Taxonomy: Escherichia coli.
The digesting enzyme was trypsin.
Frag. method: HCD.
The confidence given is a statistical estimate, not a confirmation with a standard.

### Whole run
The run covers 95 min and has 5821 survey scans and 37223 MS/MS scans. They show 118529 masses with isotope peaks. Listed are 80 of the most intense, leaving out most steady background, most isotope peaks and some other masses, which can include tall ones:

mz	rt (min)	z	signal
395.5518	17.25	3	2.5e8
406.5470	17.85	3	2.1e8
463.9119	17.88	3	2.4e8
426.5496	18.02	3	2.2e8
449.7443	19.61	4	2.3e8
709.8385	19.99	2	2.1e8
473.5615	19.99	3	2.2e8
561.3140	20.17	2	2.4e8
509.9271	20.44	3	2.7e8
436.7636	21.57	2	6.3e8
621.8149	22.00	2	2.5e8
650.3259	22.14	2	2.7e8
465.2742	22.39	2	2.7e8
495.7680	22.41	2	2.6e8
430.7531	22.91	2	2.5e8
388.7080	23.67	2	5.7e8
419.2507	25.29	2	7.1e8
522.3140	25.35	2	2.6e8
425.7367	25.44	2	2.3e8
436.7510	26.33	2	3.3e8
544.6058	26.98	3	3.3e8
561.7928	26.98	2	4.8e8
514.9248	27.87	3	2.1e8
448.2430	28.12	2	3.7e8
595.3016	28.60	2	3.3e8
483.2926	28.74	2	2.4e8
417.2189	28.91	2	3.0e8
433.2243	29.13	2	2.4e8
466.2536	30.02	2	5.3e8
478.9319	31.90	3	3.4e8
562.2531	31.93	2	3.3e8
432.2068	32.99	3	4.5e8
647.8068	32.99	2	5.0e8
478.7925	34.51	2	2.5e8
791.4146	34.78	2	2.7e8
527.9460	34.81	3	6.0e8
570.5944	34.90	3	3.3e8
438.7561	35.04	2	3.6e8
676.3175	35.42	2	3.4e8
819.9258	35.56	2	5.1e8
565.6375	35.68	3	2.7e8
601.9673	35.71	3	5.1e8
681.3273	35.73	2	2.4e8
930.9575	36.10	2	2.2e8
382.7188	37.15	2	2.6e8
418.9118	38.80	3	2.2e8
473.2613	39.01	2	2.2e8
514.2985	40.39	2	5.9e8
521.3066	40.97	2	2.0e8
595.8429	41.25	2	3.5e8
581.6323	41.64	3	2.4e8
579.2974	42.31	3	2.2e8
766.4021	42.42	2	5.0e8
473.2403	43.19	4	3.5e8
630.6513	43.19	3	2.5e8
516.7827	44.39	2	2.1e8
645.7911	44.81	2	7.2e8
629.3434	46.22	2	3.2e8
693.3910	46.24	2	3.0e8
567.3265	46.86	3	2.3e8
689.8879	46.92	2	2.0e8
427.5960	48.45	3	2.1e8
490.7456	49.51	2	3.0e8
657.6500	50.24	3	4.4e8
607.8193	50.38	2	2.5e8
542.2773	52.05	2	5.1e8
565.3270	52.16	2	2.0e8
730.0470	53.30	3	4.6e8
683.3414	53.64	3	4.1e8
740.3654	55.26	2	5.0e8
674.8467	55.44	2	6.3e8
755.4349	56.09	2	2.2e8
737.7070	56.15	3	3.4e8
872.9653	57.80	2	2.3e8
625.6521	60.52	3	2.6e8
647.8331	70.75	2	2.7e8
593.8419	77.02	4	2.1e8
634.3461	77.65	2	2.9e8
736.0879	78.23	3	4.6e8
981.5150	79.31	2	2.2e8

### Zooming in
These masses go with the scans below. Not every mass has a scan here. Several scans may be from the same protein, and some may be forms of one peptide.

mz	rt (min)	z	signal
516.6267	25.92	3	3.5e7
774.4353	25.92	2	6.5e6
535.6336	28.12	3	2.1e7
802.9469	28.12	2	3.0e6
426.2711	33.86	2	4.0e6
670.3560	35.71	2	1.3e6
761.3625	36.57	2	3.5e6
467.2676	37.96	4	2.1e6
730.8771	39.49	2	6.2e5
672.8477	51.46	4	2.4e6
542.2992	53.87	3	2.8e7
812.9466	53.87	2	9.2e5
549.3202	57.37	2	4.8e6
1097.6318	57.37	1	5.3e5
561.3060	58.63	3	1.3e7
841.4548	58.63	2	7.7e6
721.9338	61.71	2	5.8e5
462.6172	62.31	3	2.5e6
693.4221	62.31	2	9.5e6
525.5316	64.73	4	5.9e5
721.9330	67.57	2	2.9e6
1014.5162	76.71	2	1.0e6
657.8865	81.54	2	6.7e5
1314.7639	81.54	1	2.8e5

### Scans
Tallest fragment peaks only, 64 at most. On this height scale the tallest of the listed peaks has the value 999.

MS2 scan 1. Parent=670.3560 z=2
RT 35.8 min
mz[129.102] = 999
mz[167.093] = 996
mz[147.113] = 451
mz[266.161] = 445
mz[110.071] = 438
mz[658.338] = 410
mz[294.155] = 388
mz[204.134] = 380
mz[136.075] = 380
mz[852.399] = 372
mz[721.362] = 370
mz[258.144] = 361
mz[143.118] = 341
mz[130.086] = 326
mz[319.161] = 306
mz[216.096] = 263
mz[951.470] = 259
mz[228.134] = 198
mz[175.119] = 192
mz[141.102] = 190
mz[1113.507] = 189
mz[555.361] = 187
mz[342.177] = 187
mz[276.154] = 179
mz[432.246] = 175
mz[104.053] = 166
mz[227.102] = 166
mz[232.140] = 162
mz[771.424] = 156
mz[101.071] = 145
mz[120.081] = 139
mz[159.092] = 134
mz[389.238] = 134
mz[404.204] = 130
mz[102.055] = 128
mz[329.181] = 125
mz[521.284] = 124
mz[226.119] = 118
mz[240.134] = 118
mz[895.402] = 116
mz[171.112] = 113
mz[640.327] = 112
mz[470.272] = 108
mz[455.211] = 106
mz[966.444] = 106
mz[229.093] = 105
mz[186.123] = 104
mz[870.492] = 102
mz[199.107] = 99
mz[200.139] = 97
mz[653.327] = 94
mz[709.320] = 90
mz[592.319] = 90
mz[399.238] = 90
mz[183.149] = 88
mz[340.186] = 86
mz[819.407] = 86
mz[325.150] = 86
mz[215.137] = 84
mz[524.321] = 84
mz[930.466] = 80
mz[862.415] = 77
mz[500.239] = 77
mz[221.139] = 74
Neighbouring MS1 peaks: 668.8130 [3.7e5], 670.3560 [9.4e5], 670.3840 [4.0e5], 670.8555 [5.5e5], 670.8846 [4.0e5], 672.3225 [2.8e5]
Likeliest peptide: H(cam)VQVAEMVIEK
Estimated probability: 45%
Close rivals: (cam)-HVQVAEMVIEK 15%
Source protein: Transcription termination factor Rho (rho, P0AG32), if the peptide is right
Labelled peaks, taking the likeliest candidate: 101.07: imm. Q, 102.06: imm. E, 104.05: imm. M, 110.07: imm. H, 129.10: y1-18, 130.09: y1-17, 147.11: y1, 167.09: a1, 258.14: y2-18, 266.16: a2, 276.15: y2, 294.16: b2, 389.24: y3, 404.20: b3-18, 521.28: b4, 592.32: b5, 721.36: b6, 852.40: b7, 951.47: b8

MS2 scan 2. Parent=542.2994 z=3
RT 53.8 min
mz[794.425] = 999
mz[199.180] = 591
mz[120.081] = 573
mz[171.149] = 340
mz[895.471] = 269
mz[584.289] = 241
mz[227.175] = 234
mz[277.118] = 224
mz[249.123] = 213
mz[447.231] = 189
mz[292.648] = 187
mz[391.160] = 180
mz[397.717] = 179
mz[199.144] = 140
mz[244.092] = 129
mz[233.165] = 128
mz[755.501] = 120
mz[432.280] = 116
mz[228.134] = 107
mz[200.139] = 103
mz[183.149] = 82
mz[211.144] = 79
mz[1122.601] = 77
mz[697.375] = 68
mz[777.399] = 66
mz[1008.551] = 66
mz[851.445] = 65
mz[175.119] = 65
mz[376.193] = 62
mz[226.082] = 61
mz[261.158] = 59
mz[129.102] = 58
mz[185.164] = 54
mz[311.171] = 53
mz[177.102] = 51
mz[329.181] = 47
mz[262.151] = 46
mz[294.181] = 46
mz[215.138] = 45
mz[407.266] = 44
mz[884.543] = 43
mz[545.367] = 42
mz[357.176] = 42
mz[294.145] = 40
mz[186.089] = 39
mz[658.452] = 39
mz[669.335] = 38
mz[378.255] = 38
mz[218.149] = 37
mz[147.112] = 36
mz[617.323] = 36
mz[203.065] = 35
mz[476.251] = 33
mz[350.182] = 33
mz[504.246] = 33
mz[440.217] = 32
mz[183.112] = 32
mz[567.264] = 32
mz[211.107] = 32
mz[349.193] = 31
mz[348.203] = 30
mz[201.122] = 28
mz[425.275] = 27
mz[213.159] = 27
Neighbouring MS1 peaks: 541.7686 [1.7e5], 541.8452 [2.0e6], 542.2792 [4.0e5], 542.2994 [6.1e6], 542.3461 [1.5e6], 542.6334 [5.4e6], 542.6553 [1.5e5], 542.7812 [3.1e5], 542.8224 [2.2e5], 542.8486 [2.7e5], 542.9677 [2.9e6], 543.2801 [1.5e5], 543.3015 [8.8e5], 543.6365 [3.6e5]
Likeliest peptide: ILFENLTPLHANSR
Estimated probability: 99%
Source protein: Transcription termination factor Rho (rho, P0AG32)
Labelled peaks: 120.08: imm. F, 175.12: y1, 183.15: int(PL-28), 199.18: a2, 200.14: int(NL-28), 211.14: int(PL), 215.14: int(LT), 226.08: int(EN-18), 227.18: b2, 228.13: int(NL), 233.17: int(LF-28), 244.09: int(EN), 249.12: int(FE-28), 261.16: int(LF), 262.15: y2, 277.12: int(FE), 292.65: y5^2, 311.17: int(NLT-18), 329.18: int(NLT), 348.20: int(PLH), 349.19: y6^2, 357.18: int(ENL), 376.19: y3, 391.16: int(FEN), 397.72: y7^2, 425.28: int(LTPL), 447.23: y4, 504.25: int(LFEN), 567.26: y5-17, 584.29: y5, 617.32: b5, 697.38: y6, 777.40: y7-17, 794.43: y7, 895.47: y8, 1008.55: y9, 1122.60: y10
Likely interfering peptide: VVEPLITLAK, 2+, precursor 541.84. Ions: 147.11: y1, 199.14: b2, 218.15: y2, 432.28: y4, 545.37: y5, 658.45: y6, 755.50: y7, 884.54: y8

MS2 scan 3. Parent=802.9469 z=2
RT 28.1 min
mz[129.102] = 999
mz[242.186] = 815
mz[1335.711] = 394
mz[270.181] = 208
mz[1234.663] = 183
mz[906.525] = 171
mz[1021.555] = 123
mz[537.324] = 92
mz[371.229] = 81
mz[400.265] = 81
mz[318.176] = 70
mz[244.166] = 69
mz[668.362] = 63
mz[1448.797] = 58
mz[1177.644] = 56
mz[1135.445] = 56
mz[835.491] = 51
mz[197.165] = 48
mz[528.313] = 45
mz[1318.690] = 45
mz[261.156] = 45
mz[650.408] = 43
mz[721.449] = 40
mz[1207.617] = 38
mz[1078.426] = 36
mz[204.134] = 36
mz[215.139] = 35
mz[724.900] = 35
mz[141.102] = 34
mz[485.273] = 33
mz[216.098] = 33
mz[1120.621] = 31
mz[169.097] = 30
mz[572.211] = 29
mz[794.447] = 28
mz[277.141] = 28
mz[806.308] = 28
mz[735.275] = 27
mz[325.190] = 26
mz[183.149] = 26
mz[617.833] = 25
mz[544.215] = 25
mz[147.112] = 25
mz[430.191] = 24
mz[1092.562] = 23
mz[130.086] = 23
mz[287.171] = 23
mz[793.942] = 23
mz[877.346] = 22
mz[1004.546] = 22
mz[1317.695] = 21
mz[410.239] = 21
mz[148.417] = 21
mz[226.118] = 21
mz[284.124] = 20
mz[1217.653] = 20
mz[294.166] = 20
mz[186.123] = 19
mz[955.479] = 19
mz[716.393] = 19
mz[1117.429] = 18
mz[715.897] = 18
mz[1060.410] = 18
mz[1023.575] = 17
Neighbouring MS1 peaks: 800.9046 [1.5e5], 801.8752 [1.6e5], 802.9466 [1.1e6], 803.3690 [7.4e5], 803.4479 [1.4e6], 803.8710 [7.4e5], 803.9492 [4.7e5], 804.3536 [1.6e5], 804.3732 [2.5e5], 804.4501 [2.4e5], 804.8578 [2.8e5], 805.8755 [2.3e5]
Likeliest peptide: (cam)-VLTGGVDANALHRPK
Estimated probability: 80%
Source protein: Transcription termination factor Rho (rho, P0AG32), if the peptide is right
Labelled peaks: 129.10: a1, 130.09: y1-17, 147.11: y1, 215.14: int(LT), 216.10: int(TGG), 242.19: a2, 244.17: y2, 270.18: b2, 294.17: int(HR), 371.23: b3, 400.27: y3, 410.24: b4-18, 485.27: b5, 537.32: y4, 617.83: y12^2, 650.41: y5, 668.36: y13^2, 715.90: y14-18^2, 716.39: y14-17^2, 721.45: y6, 724.90: y14^2, 793.94: precursor-18^2, 794.45: precursor-18^2 isotope, 835.49: y7, 906.53: y8, 955.48: b10, 1021.56: y9, 1120.62: y10, 1177.64: y11, 1234.66: y12, 1317.70: y13-18, 1318.69: y13-17, 1335.71: y13, 1448.80: y14

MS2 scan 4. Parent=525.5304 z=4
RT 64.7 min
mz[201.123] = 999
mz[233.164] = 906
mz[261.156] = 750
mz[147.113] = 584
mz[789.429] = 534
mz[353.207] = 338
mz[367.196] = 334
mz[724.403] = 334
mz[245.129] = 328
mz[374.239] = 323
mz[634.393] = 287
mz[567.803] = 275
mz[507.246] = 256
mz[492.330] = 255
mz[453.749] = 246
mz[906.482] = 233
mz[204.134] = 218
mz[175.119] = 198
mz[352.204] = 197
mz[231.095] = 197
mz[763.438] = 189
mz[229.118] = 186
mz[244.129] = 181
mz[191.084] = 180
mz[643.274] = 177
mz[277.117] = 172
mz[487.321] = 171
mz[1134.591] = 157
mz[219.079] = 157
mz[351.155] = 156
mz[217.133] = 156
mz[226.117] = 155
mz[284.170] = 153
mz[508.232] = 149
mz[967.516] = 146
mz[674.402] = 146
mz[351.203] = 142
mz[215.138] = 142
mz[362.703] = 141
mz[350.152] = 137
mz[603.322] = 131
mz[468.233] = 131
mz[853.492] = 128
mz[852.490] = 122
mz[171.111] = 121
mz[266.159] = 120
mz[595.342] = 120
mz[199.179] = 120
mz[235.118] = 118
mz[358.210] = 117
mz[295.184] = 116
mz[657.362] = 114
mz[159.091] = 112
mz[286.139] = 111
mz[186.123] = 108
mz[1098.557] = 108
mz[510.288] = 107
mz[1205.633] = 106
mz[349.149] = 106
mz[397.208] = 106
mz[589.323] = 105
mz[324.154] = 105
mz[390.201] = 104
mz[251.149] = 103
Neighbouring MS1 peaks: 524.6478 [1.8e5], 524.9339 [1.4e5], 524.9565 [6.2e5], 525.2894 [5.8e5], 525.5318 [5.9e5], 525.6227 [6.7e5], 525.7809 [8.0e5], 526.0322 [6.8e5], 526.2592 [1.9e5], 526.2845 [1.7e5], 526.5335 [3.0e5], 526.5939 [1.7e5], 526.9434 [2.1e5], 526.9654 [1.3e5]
Likeliest peptide: KIIHPMGEIDAMEFLINK
Estimated probability: 99%
Source protein: Transcription termination factor Rho (rho, P0AG32)
Labelled peaks: 147.11: y1, 244.13: y2-17, 261.16: y2, 352.20: b6-17^2, 374.24: y3, 390.20: int(EFL), 453.75: b8^2, 487.32: y4, 492.33: b4, 510.29: b9^2, 567.80: b10^2, 603.32: b11^2, 634.39: y5, 643.27: int(PMGEID), 763.44: y6, 906.48: b8, 1134.59: b10, 1205.63: b11

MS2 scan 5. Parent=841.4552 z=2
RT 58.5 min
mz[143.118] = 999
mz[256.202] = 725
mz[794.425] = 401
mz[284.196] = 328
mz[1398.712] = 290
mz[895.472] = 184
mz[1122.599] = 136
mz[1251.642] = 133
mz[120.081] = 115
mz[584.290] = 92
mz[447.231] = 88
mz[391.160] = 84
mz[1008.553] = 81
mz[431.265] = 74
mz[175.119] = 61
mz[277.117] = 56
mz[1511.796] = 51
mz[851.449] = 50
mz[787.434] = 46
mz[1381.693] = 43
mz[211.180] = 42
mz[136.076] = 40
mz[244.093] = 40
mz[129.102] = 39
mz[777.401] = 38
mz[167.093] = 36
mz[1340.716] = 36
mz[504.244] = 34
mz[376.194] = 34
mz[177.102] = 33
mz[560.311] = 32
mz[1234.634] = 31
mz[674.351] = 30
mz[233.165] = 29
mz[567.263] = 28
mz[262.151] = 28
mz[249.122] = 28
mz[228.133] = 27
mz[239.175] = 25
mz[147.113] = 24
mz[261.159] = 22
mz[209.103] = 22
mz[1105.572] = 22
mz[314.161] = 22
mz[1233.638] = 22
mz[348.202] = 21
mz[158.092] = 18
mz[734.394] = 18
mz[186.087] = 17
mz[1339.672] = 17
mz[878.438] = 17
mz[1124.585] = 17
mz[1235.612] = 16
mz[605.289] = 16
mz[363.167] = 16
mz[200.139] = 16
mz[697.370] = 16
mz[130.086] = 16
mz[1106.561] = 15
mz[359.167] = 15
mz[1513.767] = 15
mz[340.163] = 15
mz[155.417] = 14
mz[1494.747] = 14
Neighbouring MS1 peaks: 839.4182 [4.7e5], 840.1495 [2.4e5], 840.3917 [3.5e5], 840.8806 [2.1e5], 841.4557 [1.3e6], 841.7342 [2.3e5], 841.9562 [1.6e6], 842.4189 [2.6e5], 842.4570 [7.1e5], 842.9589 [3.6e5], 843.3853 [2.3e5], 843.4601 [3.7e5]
Compared with scan 2, the neutral mass is about 57.02 Da heavier. The peaks in common include that scan's y3, y4, y5, y6, y7, y8, y9 and y10. Moved by the same mass: that scan's b2 to 284.20, b5 to 674.35.
Likeliest peptide: (cam)-ILFENLTPLHANSR
Estimated probability: 90%
Source protein: Transcription termination factor Rho (rho, P0AG32)
Labelled peaks: 120.08: imm. F, 143.12: a1, 158.09: y1-17, 175.12: y1, 186.09: int(AN), 200.14: int(NL-28), 209.10: int(HA), 228.13: int(NL), 233.17: int(LF-28), 244.09: int(EN), 249.12: int(FE-28), 256.20: a2, 261.16: int(LF), 262.15: y2, 277.12: int(FE), 284.20: b2, 348.20: int(PLH), 359.17: y3-17, 376.19: y3, 391.16: int(FEN), 431.27: b3, 447.23: y4, 504.24: int(LFEN), 560.31: b4, 567.26: y5-17, 584.29: y5, 674.35: b5, 697.37: y6, 777.40: y7-17, 787.43: b6, 794.43: y7, 878.44: y8-17, 895.47: y8, 1008.55: y9, 1105.57: y10-17, 1122.60: y10, 1233.64: y11-18, 1234.63: y11-18 isotope, 1251.64: y11, 1381.69: y12-17, 1398.71: y12, 1511.80: y13

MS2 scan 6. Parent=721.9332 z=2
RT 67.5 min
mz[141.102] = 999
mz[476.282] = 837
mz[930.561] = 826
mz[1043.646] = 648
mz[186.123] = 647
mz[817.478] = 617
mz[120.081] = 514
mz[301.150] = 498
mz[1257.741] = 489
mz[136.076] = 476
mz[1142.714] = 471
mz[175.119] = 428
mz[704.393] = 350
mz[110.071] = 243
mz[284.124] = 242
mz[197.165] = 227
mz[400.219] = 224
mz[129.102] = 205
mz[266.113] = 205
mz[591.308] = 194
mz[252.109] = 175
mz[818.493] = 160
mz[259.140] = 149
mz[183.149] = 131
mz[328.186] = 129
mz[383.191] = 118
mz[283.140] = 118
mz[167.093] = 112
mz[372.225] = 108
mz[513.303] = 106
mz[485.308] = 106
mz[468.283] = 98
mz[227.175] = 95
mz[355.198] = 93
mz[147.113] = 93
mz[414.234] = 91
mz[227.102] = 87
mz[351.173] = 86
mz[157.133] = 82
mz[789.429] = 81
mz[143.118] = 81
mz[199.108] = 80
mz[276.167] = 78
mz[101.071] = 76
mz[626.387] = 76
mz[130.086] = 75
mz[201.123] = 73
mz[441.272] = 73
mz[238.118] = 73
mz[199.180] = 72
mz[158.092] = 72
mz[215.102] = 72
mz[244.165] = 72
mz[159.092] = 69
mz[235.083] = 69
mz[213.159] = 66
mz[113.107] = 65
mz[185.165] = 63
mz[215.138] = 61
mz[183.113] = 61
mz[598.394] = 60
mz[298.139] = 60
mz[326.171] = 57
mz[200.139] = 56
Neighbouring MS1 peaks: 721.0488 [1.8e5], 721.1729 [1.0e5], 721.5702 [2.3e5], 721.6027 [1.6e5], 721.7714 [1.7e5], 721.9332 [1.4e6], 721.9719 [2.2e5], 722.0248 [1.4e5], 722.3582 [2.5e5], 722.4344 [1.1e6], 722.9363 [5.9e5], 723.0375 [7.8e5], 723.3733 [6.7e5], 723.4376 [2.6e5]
Likeliest peptide: (cam)-KDVIILLDSITR
Estimated probability: 90%
Source protein: Transcription termination factor Rho (rho, P0AG32)
Labelled peaks: 158.09: y1-17, 175.12: y1, 183.11: int(SI-18), 185.17: int(VI-28), 186.12: b1, 199.18: int(II-28), 201.12: int(SI), 213.16: int(VI), 215.10: int(DV), 215.14: int(IT), 227.18: int(II), 259.14: y2-17, 276.17: y2, 283.14: b2-18, 284.12: b2-17, 301.15: b2, 328.19: int(DVI), 372.23: a3, 383.19: b3-17, 400.22: b3, 441.27: int(DVII), 476.28: y4, 485.31: a4, 513.30: b4, 591.31: y5, 598.39: a5, 626.39: b5, 704.39: y6, 817.48: y7, 930.56: y8, 1043.65: y9, 1142.71: y10, 1257.74: y11

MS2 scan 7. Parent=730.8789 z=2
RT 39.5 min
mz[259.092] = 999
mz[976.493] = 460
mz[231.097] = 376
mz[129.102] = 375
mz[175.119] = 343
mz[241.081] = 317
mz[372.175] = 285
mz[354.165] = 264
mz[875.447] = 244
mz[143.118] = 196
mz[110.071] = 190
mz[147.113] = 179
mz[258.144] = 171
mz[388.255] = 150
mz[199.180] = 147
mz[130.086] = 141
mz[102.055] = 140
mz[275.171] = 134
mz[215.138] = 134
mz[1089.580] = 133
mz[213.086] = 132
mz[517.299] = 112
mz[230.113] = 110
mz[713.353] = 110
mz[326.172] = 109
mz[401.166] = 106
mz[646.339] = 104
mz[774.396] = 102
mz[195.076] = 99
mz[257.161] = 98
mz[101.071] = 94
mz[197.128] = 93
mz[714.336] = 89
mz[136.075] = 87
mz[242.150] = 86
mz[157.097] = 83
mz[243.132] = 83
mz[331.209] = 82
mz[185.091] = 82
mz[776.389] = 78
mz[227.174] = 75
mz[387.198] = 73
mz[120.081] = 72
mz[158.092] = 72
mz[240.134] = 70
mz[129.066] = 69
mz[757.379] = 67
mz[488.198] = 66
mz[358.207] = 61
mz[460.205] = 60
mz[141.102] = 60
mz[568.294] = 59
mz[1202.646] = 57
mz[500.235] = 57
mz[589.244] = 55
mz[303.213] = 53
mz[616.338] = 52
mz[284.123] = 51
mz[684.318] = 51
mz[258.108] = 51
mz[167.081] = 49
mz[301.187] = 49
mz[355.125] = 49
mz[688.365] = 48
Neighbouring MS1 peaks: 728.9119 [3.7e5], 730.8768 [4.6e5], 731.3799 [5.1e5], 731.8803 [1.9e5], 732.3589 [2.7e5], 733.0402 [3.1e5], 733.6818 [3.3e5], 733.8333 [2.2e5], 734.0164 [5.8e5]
Likeliest peptide: EELLTTQEELQK
Estimated probability: 99%
Source protein: Transcription termination factor Rho (rho, P0AG32)
Labelled peaks: 101.07: imm. Q, 102.06: a1, 129.10: y1-18, 130.09: y1-17, 147.11: y1, 197.13: int(LT-18), 199.18: int(LL-28), 215.14: int(LT), 227.17: int(LL), 230.11: int(TQ), 231.10: a2, 241.08: b2-18, 242.15: int(LQ), 243.13: int(EL), 257.16: y2-18, 258.11: int(QE), 258.14: y2-17, 259.09: b2, 275.17: y2, 354.17: b3-18, 372.18: b3, 388.26: y3, 460.21: int(TTQE), 488.20: int(TQEE), 500.24: int(QEEL), 517.30: y4, 568.29: b5-18, 646.34: y5, 757.38: y6-17, 774.40: y6, 875.45: y7, 976.49: y8, 1089.58: y9

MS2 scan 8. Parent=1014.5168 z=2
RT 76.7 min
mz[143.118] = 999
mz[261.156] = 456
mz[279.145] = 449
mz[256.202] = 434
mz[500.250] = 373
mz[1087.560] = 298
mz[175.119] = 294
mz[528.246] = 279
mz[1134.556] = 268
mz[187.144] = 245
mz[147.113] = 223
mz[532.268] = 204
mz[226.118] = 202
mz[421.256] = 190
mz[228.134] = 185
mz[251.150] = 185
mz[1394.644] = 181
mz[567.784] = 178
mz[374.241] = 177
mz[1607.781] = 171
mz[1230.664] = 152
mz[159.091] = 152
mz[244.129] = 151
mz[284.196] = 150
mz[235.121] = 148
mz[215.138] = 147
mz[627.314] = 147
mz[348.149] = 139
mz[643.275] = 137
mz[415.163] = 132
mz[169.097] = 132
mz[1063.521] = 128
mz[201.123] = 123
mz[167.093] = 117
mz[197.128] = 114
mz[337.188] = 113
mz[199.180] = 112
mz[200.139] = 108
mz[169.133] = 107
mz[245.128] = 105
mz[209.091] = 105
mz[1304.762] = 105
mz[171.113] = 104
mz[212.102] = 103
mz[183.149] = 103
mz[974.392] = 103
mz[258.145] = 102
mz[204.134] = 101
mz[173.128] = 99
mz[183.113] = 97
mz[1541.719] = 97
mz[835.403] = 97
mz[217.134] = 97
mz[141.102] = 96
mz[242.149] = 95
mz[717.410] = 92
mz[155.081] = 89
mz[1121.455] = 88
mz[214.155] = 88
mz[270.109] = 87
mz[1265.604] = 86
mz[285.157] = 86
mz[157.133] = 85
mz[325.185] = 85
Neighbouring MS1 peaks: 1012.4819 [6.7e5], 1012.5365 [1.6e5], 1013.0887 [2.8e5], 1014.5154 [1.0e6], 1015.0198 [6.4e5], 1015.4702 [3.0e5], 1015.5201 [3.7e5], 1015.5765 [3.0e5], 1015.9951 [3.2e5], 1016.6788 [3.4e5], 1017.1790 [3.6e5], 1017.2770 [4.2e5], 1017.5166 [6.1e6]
Compared with scan 4, the neutral mass is about 71.07 Da lighter. Shared peaks include that scan's y1, y2 and y3. Moved by the same mass, divided by the ion's charge: that scan's b4 to 421.26 (b3 here), b10 to 1063.52 (b9 here), b10^2 to 532.27 (b9^2 here), b11 to 1134.56 (b10 here), b11^2 to 567.78 (b10^2 here).
Likeliest peptide: (cam)-IIHPMGEIDAMEFLINK
Estimated probability: 50%
Close rivals: IIH(cam)PMGEIDAMEFLINK 10%
Source protein: Transcription termination factor Rho (rho, P0AG32), if the peptide is right
Labelled peaks, taking the likeliest candidate: 143.12: a1, 147.11: y1, 171.11: b1, 244.13: y2-17, 256.20: a2, 261.16: y2, 284.20: b2, 374.24: y3, 415.16: int(PMGE), 421.26: b3, 528.25: int(PMGEI), 532.27: b9^2, 567.78: b10^2, 643.28: int(PMGEID), 1063.52: b9, 1134.56: b10, 1265.60: b11, 1394.64: b12, 1541.72: b13, 1607.78: y14

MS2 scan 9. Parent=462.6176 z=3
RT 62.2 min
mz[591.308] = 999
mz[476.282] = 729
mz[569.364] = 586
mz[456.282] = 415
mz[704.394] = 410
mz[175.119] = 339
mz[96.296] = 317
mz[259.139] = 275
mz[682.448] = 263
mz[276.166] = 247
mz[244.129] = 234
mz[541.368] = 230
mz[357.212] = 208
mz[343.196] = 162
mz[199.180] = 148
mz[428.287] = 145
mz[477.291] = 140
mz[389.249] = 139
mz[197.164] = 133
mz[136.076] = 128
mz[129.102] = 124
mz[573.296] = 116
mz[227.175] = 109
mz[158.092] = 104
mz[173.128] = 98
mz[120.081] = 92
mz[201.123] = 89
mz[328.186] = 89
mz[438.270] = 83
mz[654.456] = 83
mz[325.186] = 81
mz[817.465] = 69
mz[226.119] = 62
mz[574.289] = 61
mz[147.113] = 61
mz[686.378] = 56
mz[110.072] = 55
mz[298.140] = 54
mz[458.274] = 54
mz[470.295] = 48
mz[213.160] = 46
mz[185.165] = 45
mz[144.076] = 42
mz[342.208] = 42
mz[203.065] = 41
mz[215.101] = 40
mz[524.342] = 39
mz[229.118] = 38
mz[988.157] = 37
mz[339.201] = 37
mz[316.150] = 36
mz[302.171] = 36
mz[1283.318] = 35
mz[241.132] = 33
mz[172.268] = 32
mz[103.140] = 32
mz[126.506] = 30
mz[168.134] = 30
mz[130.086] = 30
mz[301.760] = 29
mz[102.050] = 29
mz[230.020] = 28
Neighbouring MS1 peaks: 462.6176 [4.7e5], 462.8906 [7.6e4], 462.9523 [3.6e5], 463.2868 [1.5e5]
Relative to scan 6, the neutral mass is about 57.02 Da lighter. Recurring here: scan 6's y1, y2, y4, y5 and y6. Moved by the same mass: scan 6's b2 to 244.13, b3 to 343.20, b4 to 456.28, b5 to 569.36.
Likeliest peptide: KDVIILLDSITR
Estimated probability: 99%
Source protein: Transcription termination factor Rho (rho, P0AG32)
Labelled peaks: 158.09: y1-17, 173.13: int(SI-28), 175.12: y1, 185.17: int(VI-28), 199.18: int(II-28), 201.12: int(SI), 203.07: int(DS), 213.16: int(VI), 215.10: int(DV), 226.12: b2-18, 227.18: int(II), 229.12: int(LD), 244.13: b2, 259.14: y2-17, 276.17: y2, 298.14: int(LDS-18), 302.17: int(SIT), 316.15: int(LDS), 325.19: b3-18, 328.19: int(DVI), 343.20: b3, 389.25: y3, 428.29: a4, 438.27: b4-18, 456.28: b4, 458.27: y4-18, 476.28: y4, 541.37: a5, 569.36: b5, 573.30: y5-18, 591.31: y5, 654.46: a6, 682.45: b6, 686.38: y6-18, 704.39: y6

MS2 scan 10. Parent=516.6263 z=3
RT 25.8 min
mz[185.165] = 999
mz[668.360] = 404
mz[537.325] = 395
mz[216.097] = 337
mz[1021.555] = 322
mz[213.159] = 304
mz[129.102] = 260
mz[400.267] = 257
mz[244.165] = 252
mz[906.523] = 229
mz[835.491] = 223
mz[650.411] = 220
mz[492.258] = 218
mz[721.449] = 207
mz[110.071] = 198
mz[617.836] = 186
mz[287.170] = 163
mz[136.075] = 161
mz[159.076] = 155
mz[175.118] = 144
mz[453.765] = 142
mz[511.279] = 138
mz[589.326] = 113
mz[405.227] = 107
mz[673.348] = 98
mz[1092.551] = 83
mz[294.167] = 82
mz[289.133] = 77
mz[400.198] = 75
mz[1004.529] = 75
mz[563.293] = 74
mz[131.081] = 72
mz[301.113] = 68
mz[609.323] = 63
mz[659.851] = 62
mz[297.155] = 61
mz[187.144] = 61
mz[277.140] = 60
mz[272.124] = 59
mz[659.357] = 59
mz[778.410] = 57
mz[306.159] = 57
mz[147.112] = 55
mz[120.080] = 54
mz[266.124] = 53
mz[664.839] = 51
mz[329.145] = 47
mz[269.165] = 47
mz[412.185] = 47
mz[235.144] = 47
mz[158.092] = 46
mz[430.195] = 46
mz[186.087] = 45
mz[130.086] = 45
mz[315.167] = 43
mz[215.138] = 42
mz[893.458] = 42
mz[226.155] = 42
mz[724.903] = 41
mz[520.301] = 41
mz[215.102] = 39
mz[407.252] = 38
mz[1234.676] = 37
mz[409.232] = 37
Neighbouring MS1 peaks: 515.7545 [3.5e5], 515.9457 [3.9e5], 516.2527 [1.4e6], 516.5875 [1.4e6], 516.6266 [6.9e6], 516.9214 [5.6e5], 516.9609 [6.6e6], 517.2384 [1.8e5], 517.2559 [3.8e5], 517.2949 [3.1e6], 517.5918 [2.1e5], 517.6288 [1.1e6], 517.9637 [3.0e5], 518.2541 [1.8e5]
Likeliest peptide: VLTGGVDANALHRPK
Estimated probability: 99%
Source protein: Transcription termination factor Rho (rho, P0AG32)
Labelled peaks: 110.07: imm. H, 129.10: y1-18, 130.09: y1-17, 131.08: int(TG-28), 147.11: y1, 158.09: int(AN-28), 159.08: int(TG), 185.17: a2, 186.09: int(AN), 187.14: int(LT-28), 213.16: b2, 215.10: int(VD), 215.14: int(LT), 216.10: int(TGG), 226.16: y2-18, 244.17: y2, 269.17: y4^2, 272.12: int(GVD), 294.17: int(HR), 301.11: int(DAN), 315.17: int(TGGV), 329.15: int(GGVD), 400.27: y3, 407.25: int(LHR), 453.77: y8^2, 511.28: y9^2, 520.30: y4-17, 537.33: y4, 589.33: y11^2, 609.32: y12-17^2, 617.84: y12^2, 650.41: y5, 659.36: y13-18^2, 659.85: y13-17^2, 668.36: y13^2, 721.45: y6, 724.90: y14^2, 835.49: y7, 906.52: y8, 1004.53: y9-17, 1021.56: y9, 1234.68: y12

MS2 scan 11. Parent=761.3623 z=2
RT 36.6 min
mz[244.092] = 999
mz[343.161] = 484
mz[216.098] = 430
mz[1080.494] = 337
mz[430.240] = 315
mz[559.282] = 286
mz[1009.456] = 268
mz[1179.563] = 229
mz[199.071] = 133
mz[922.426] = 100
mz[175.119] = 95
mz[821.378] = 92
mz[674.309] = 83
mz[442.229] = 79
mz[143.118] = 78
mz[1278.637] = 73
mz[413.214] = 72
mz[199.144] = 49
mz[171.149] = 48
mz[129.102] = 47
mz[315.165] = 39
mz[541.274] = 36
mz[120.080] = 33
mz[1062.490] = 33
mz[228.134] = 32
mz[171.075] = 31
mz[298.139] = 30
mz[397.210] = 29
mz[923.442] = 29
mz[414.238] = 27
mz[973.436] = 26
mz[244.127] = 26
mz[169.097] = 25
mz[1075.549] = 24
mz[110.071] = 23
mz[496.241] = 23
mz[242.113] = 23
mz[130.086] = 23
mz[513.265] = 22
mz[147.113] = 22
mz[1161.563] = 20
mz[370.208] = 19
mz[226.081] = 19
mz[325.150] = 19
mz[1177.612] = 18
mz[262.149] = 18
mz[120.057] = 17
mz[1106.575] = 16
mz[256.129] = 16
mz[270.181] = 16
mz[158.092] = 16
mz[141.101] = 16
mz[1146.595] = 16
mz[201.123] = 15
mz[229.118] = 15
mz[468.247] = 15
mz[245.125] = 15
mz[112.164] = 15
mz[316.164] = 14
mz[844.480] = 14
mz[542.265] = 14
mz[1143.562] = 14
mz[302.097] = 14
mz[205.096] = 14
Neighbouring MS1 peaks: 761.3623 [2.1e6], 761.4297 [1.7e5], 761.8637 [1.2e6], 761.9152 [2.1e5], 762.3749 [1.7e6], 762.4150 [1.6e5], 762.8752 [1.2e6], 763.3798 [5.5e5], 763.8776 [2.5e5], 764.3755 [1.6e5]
Likeliest peptide: (cam)-GEVVASTFDEPASR
Estimated probability: 70%
Source protein: Transcription termination factor Rho (rho, P0AG32), if the peptide is right
Labelled peaks: 120.08: imm. F, 141.10: int(PA-28), 158.09: y1-17, 169.10: int(PA), 171.15: int(VV-28), 175.12: y1, 199.14: int(VV), 201.12: int(EV-28), 216.10: a2, 226.08: b2-18, 229.12: int(EV), 244.09: b2, 245.13: y2-17, 256.13: int(PAS), 262.15: y2, 270.18: int(VVA), 298.14: int(EPA), 315.17: a3, 316.16: y3-17, 325.15: b3-18, 343.16: b3, 413.21: y4-17, 430.24: y4, 442.23: b4, 513.27: b5, 541.27: y5-18, 559.28: y5, 674.31: y6, 821.38: y7, 922.43: y8, 1009.46: y9, 1062.49: y10-18, 1080.49: y10, 1179.56: y11, 1278.64: y12

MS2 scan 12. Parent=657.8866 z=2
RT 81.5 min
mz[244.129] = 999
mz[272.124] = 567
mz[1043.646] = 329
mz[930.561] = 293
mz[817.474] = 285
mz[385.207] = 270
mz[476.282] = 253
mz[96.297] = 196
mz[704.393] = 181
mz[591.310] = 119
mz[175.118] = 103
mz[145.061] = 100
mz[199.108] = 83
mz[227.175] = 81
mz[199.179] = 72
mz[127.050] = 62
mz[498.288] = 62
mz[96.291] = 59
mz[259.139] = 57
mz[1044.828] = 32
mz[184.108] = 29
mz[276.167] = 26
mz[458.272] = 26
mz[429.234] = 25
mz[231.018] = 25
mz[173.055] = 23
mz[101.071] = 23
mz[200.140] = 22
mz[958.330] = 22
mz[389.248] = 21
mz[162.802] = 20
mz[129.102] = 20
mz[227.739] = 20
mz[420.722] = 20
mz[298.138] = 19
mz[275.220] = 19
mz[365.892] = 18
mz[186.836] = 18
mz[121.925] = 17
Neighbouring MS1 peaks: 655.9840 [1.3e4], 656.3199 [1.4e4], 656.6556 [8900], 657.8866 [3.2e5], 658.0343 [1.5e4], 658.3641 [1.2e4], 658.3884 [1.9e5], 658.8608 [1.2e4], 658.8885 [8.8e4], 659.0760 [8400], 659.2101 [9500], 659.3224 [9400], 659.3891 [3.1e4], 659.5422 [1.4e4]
Compared with scan 9, this peptide measures about 71.07 Da lighter. Shared peaks include scan 9's y1, y2, y3, y4, y5 and y6. Moved by the same mass: scan 9's b2 to 173.06 (b1 here), b3 to 272.12 (b2 here), b4 to 385.21 (b3 here), b5 to 498.29 (b4 here).
Likeliest peptide: (cam)-DVIILLDSITR
Estimated probability: 85%
Source protein: Transcription termination factor Rho (rho, P0AG32)
Labelled peaks: 145.06: a1, 173.06: b1, 175.12: y1, 199.18: int(II-28), 227.18: int(II), 244.13: a2, 259.14: y2-17, 272.12: b2, 276.17: y2, 385.21: b3, 389.25: y3, 429.23: int(LLDS), 458.27: y4-18, 476.28: y4, 498.29: b4, 591.31: y5, 704.39: y6, 817.47: y7, 930.56: y8, 1043.65: y9

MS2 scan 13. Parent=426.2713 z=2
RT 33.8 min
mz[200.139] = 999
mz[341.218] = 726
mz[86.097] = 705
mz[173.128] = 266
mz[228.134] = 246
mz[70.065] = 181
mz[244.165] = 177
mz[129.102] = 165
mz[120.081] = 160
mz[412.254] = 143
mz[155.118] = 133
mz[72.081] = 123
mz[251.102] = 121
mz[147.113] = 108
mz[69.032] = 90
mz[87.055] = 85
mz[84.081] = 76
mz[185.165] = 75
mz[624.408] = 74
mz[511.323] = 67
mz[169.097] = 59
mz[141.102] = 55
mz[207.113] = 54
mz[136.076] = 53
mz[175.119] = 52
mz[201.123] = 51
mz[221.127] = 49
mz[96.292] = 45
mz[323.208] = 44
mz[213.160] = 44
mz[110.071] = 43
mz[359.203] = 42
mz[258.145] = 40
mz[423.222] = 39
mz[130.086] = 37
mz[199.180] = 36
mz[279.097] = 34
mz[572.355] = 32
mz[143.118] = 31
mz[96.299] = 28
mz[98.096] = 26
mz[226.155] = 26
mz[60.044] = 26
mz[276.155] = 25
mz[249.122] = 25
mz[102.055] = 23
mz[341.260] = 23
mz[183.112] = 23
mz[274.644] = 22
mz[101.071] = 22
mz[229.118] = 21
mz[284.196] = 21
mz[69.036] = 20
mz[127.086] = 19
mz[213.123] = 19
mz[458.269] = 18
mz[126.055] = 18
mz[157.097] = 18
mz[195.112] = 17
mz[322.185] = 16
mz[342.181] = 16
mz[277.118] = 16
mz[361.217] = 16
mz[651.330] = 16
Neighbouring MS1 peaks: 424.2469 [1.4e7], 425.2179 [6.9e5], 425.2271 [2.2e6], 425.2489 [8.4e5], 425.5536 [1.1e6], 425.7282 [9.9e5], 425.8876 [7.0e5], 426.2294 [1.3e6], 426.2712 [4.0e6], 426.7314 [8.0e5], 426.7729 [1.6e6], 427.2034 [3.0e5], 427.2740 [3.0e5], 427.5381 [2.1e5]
Likeliest peptide: (cam)-GLIVAPPK
Estimated probability: 75%
Source protein: Transcription termination factor Rho (rho, P0AG32), if the peptide is right
Labelled peaks: 70.07: imm. P, 72.08: imm. V, 84.08: imm. K-17, 86.10: imm. L/I, 87.06: a1, 129.10: y1-18, 130.09: y1-17, 141.10: int(AP-28), 147.11: y1, 169.10: int(AP), 185.17: int(IV-28), 195.11: int(PP), 200.14: a2, 213.16: int(IV), 226.16: y2-18, 228.13: b2, 244.17: y2, 284.20: int(IVA), 323.21: b3-18, 341.22: b3, 412.25: y4, 511.32: b5, 624.41: y6

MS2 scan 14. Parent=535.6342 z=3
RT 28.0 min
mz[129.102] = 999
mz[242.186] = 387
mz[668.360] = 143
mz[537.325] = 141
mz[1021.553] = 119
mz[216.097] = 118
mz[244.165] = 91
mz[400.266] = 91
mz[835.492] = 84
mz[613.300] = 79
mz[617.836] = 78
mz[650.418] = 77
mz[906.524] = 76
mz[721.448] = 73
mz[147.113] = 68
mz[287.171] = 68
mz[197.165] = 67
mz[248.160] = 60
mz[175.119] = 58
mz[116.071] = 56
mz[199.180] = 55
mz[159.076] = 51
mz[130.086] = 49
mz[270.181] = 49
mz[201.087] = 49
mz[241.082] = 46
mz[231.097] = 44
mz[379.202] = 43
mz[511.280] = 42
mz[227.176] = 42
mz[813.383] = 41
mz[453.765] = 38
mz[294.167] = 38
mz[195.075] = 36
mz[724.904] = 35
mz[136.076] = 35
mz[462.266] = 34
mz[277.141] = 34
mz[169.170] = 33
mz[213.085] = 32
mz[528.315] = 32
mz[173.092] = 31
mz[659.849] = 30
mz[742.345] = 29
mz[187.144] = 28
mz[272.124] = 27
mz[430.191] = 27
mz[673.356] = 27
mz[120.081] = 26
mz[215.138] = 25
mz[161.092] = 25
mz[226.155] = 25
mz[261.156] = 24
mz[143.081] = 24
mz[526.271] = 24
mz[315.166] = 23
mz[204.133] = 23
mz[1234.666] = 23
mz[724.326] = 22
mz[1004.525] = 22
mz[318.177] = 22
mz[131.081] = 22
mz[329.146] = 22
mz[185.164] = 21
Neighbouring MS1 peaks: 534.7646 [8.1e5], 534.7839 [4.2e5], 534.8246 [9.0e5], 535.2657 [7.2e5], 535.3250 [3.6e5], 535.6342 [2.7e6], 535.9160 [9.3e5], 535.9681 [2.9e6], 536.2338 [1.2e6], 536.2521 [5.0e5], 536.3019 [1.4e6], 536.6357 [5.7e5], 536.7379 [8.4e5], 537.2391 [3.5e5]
Relative to scan 10, this peptide measures about 57.02 Da heavier. Shared peaks include that scan's y8, y8^2, y9, y9^2, y12, y12^2, y13^2 and y14^2. Moved by the same mass: scan 10's b2 to 270.18.
Likeliest peptide: (cam)-VLTGGVDANALHRPK
Estimated probability: 85%
Source protein: Transcription termination factor Rho (rho, P0AG32)
Labelled peaks: 129.10: a1, 130.09: y1-17, 131.08: int(TG-28), 147.11: y1, 159.08: int(TG), 187.14: int(LT-28), 215.14: int(LT), 216.10: int(TGG), 226.16: y2-18, 242.19: a2, 244.17: y2, 270.18: b2, 272.12: int(GVD), 294.17: int(HR), 315.17: int(TGGV), 329.15: int(GGVD), 400.27: y3, 453.77: y8^2, 511.28: y9^2, 537.33: y4, 617.84: y12^2, 659.85: y13-17^2, 668.36: y13^2, 721.45: y6, 724.90: y14^2, 835.49: y7, 906.52: y8, 1004.53: y9-17, 1021.55: y9, 1234.67: y12

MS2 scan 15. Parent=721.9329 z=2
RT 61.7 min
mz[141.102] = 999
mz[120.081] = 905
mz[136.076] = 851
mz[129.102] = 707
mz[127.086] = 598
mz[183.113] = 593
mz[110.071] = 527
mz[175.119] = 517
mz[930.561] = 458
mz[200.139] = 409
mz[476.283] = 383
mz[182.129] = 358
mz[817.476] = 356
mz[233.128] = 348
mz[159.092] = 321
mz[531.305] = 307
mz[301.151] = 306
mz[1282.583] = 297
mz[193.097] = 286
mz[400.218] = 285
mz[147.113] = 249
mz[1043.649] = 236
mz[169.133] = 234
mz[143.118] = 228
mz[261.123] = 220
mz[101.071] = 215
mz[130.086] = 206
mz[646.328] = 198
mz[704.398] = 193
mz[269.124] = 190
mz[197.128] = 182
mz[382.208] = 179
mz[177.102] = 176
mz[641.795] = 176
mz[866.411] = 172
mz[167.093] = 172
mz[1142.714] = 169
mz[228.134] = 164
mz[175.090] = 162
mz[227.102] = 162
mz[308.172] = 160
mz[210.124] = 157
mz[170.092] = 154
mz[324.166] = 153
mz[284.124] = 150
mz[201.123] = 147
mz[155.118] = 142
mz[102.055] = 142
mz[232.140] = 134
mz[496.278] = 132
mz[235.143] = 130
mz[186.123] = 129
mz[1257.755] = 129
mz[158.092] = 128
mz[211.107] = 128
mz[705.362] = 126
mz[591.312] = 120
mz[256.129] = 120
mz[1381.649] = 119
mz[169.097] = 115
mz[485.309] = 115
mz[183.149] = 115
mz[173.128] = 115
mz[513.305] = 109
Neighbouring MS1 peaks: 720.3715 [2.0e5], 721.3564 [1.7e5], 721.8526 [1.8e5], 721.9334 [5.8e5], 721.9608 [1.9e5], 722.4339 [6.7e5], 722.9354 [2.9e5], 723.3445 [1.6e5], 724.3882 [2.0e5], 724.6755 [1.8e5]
The same precursor as scan 6, but 6 min earlier. Recurring here: that scan's y4, y5, y6, y7, y8, y9, y10 and y11.
Likeliest peptide: (cam)-KDVIILLDSITR
Estimated probability: 75%
Close rivals: K(cam)DVIILLDSITR 15%
Source protein: Transcription termination factor Rho (rho, P0AG32)
Labelled peaks, taking the likeliest candidate: 158.09: y1-17, 175.12: y1, 186.12: b1, 284.12: b2-17, 301.15: b2, 382.21: b3-18, 400.22: b3, 476.28: y4, 485.31: a4, 496.28: b4-17, 513.31: b4, 591.31: y5, 704.40: y6, 817.48: y7, 930.56: y8, 1043.65: y9, 1142.71: y10, 1257.76: y11

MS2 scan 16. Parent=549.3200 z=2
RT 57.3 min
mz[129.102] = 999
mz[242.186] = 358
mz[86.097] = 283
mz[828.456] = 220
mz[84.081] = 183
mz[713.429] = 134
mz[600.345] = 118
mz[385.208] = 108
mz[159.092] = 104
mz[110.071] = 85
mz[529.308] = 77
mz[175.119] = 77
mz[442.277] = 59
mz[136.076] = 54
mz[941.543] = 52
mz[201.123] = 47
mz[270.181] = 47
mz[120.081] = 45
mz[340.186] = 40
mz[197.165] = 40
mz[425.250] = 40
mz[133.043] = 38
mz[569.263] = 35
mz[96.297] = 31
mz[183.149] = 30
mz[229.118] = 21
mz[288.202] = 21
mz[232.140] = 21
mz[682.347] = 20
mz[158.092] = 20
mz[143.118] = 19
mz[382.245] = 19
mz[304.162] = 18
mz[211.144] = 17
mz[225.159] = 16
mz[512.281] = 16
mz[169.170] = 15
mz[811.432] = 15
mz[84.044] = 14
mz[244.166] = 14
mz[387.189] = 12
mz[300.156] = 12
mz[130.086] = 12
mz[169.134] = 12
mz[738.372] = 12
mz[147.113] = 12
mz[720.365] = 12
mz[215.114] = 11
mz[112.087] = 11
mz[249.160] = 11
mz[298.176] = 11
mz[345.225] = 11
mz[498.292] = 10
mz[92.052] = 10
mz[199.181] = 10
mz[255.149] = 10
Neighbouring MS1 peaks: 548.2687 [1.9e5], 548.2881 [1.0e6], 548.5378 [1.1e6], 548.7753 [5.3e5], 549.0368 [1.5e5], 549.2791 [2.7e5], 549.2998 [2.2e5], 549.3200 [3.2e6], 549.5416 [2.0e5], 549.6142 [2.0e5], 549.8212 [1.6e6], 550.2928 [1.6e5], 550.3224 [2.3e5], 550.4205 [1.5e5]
Likeliest peptide: (cam)-VLDLASPIGR
Estimated probability: 90%
Source protein: Transcription termination factor Rho (rho, P0AG32)
Labelled peaks: 86.10: imm. L/I, 112.09: imm. R-17, 129.10: a1, 158.09: y1-17, 175.12: y1, 183.15: int(PI-28), 201.12: int(LD-28), 211.14: int(PI), 215.11: y2-17, 229.12: int(LD), 232.14: y2, 242.19: a2, 270.18: b2, 298.18: int(SPI), 300.16: int(DLA), 345.23: y3, 385.21: b3, 387.19: int(DLAS), 425.25: y4-17, 442.28: y4, 498.29: b4, 512.28: y5-17, 529.31: y5, 600.35: y6, 713.43: y7, 811.43: y8-17, 828.46: y8, 941.54: y9

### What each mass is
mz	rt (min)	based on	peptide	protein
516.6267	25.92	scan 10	VLTGGVDANALHRPK	rho
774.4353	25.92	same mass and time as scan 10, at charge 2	VLTGGVDANALHRPK	rho
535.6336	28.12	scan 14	(cam)-VLTGGVDANALHRPK	rho
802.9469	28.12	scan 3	(cam)-VLTGGVDANALHRPK (uncertain)	rho, if the peptide is right
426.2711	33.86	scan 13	(cam)-GLIVAPPK (uncertain)	rho, if the peptide is right
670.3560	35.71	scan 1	H(cam)VQVAEMVIEK (only a guess)	rho, if the peptide is right
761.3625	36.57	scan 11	(cam)-GEVVASTFDEPASR (uncertain)	rho, if the peptide is right
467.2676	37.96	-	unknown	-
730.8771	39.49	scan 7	EELLTTQEELQK	rho
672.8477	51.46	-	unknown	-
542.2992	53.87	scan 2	ILFENLTPLHANSR	rho
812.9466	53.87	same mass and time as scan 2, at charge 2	ILFENLTPLHANSR	rho
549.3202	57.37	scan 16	(cam)-VLDLASPIGR	rho
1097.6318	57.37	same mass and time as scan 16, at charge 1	(cam)-VLDLASPIGR	rho
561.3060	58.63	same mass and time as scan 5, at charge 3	(cam)-ILFENLTPLHANSR	rho
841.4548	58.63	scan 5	(cam)-ILFENLTPLHANSR	rho
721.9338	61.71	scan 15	(cam)-KDVIILLDSITR (site uncertain)	rho
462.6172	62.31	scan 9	KDVIILLDSITR	rho
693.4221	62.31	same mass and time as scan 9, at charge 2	KDVIILLDSITR	rho
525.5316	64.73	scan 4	KIIHPMGEIDAMEFLINK	rho
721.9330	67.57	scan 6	(cam)-KDVIILLDSITR	rho
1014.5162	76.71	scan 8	(cam)-IIHPMGEIDAMEFLINK (uncertain)	rho, if the peptide is right
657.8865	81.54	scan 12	(cam)-DVIILLDSITR	rho
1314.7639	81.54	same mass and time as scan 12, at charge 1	(cam)-DVIILLDSITR	rho

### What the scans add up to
- Scans 2, 4, 5, 6, 7, 9, 10, 12, 14, 15 and 16: 7 peptides of Transcription termination factor Rho (rho, P0AG32). These scans cover residues 131-144, 161-170, 258-269, 284-298, 368-379 and 385-402 of its 419 residues. Scans 1, 3, 8, 11 and 13 may belong here too.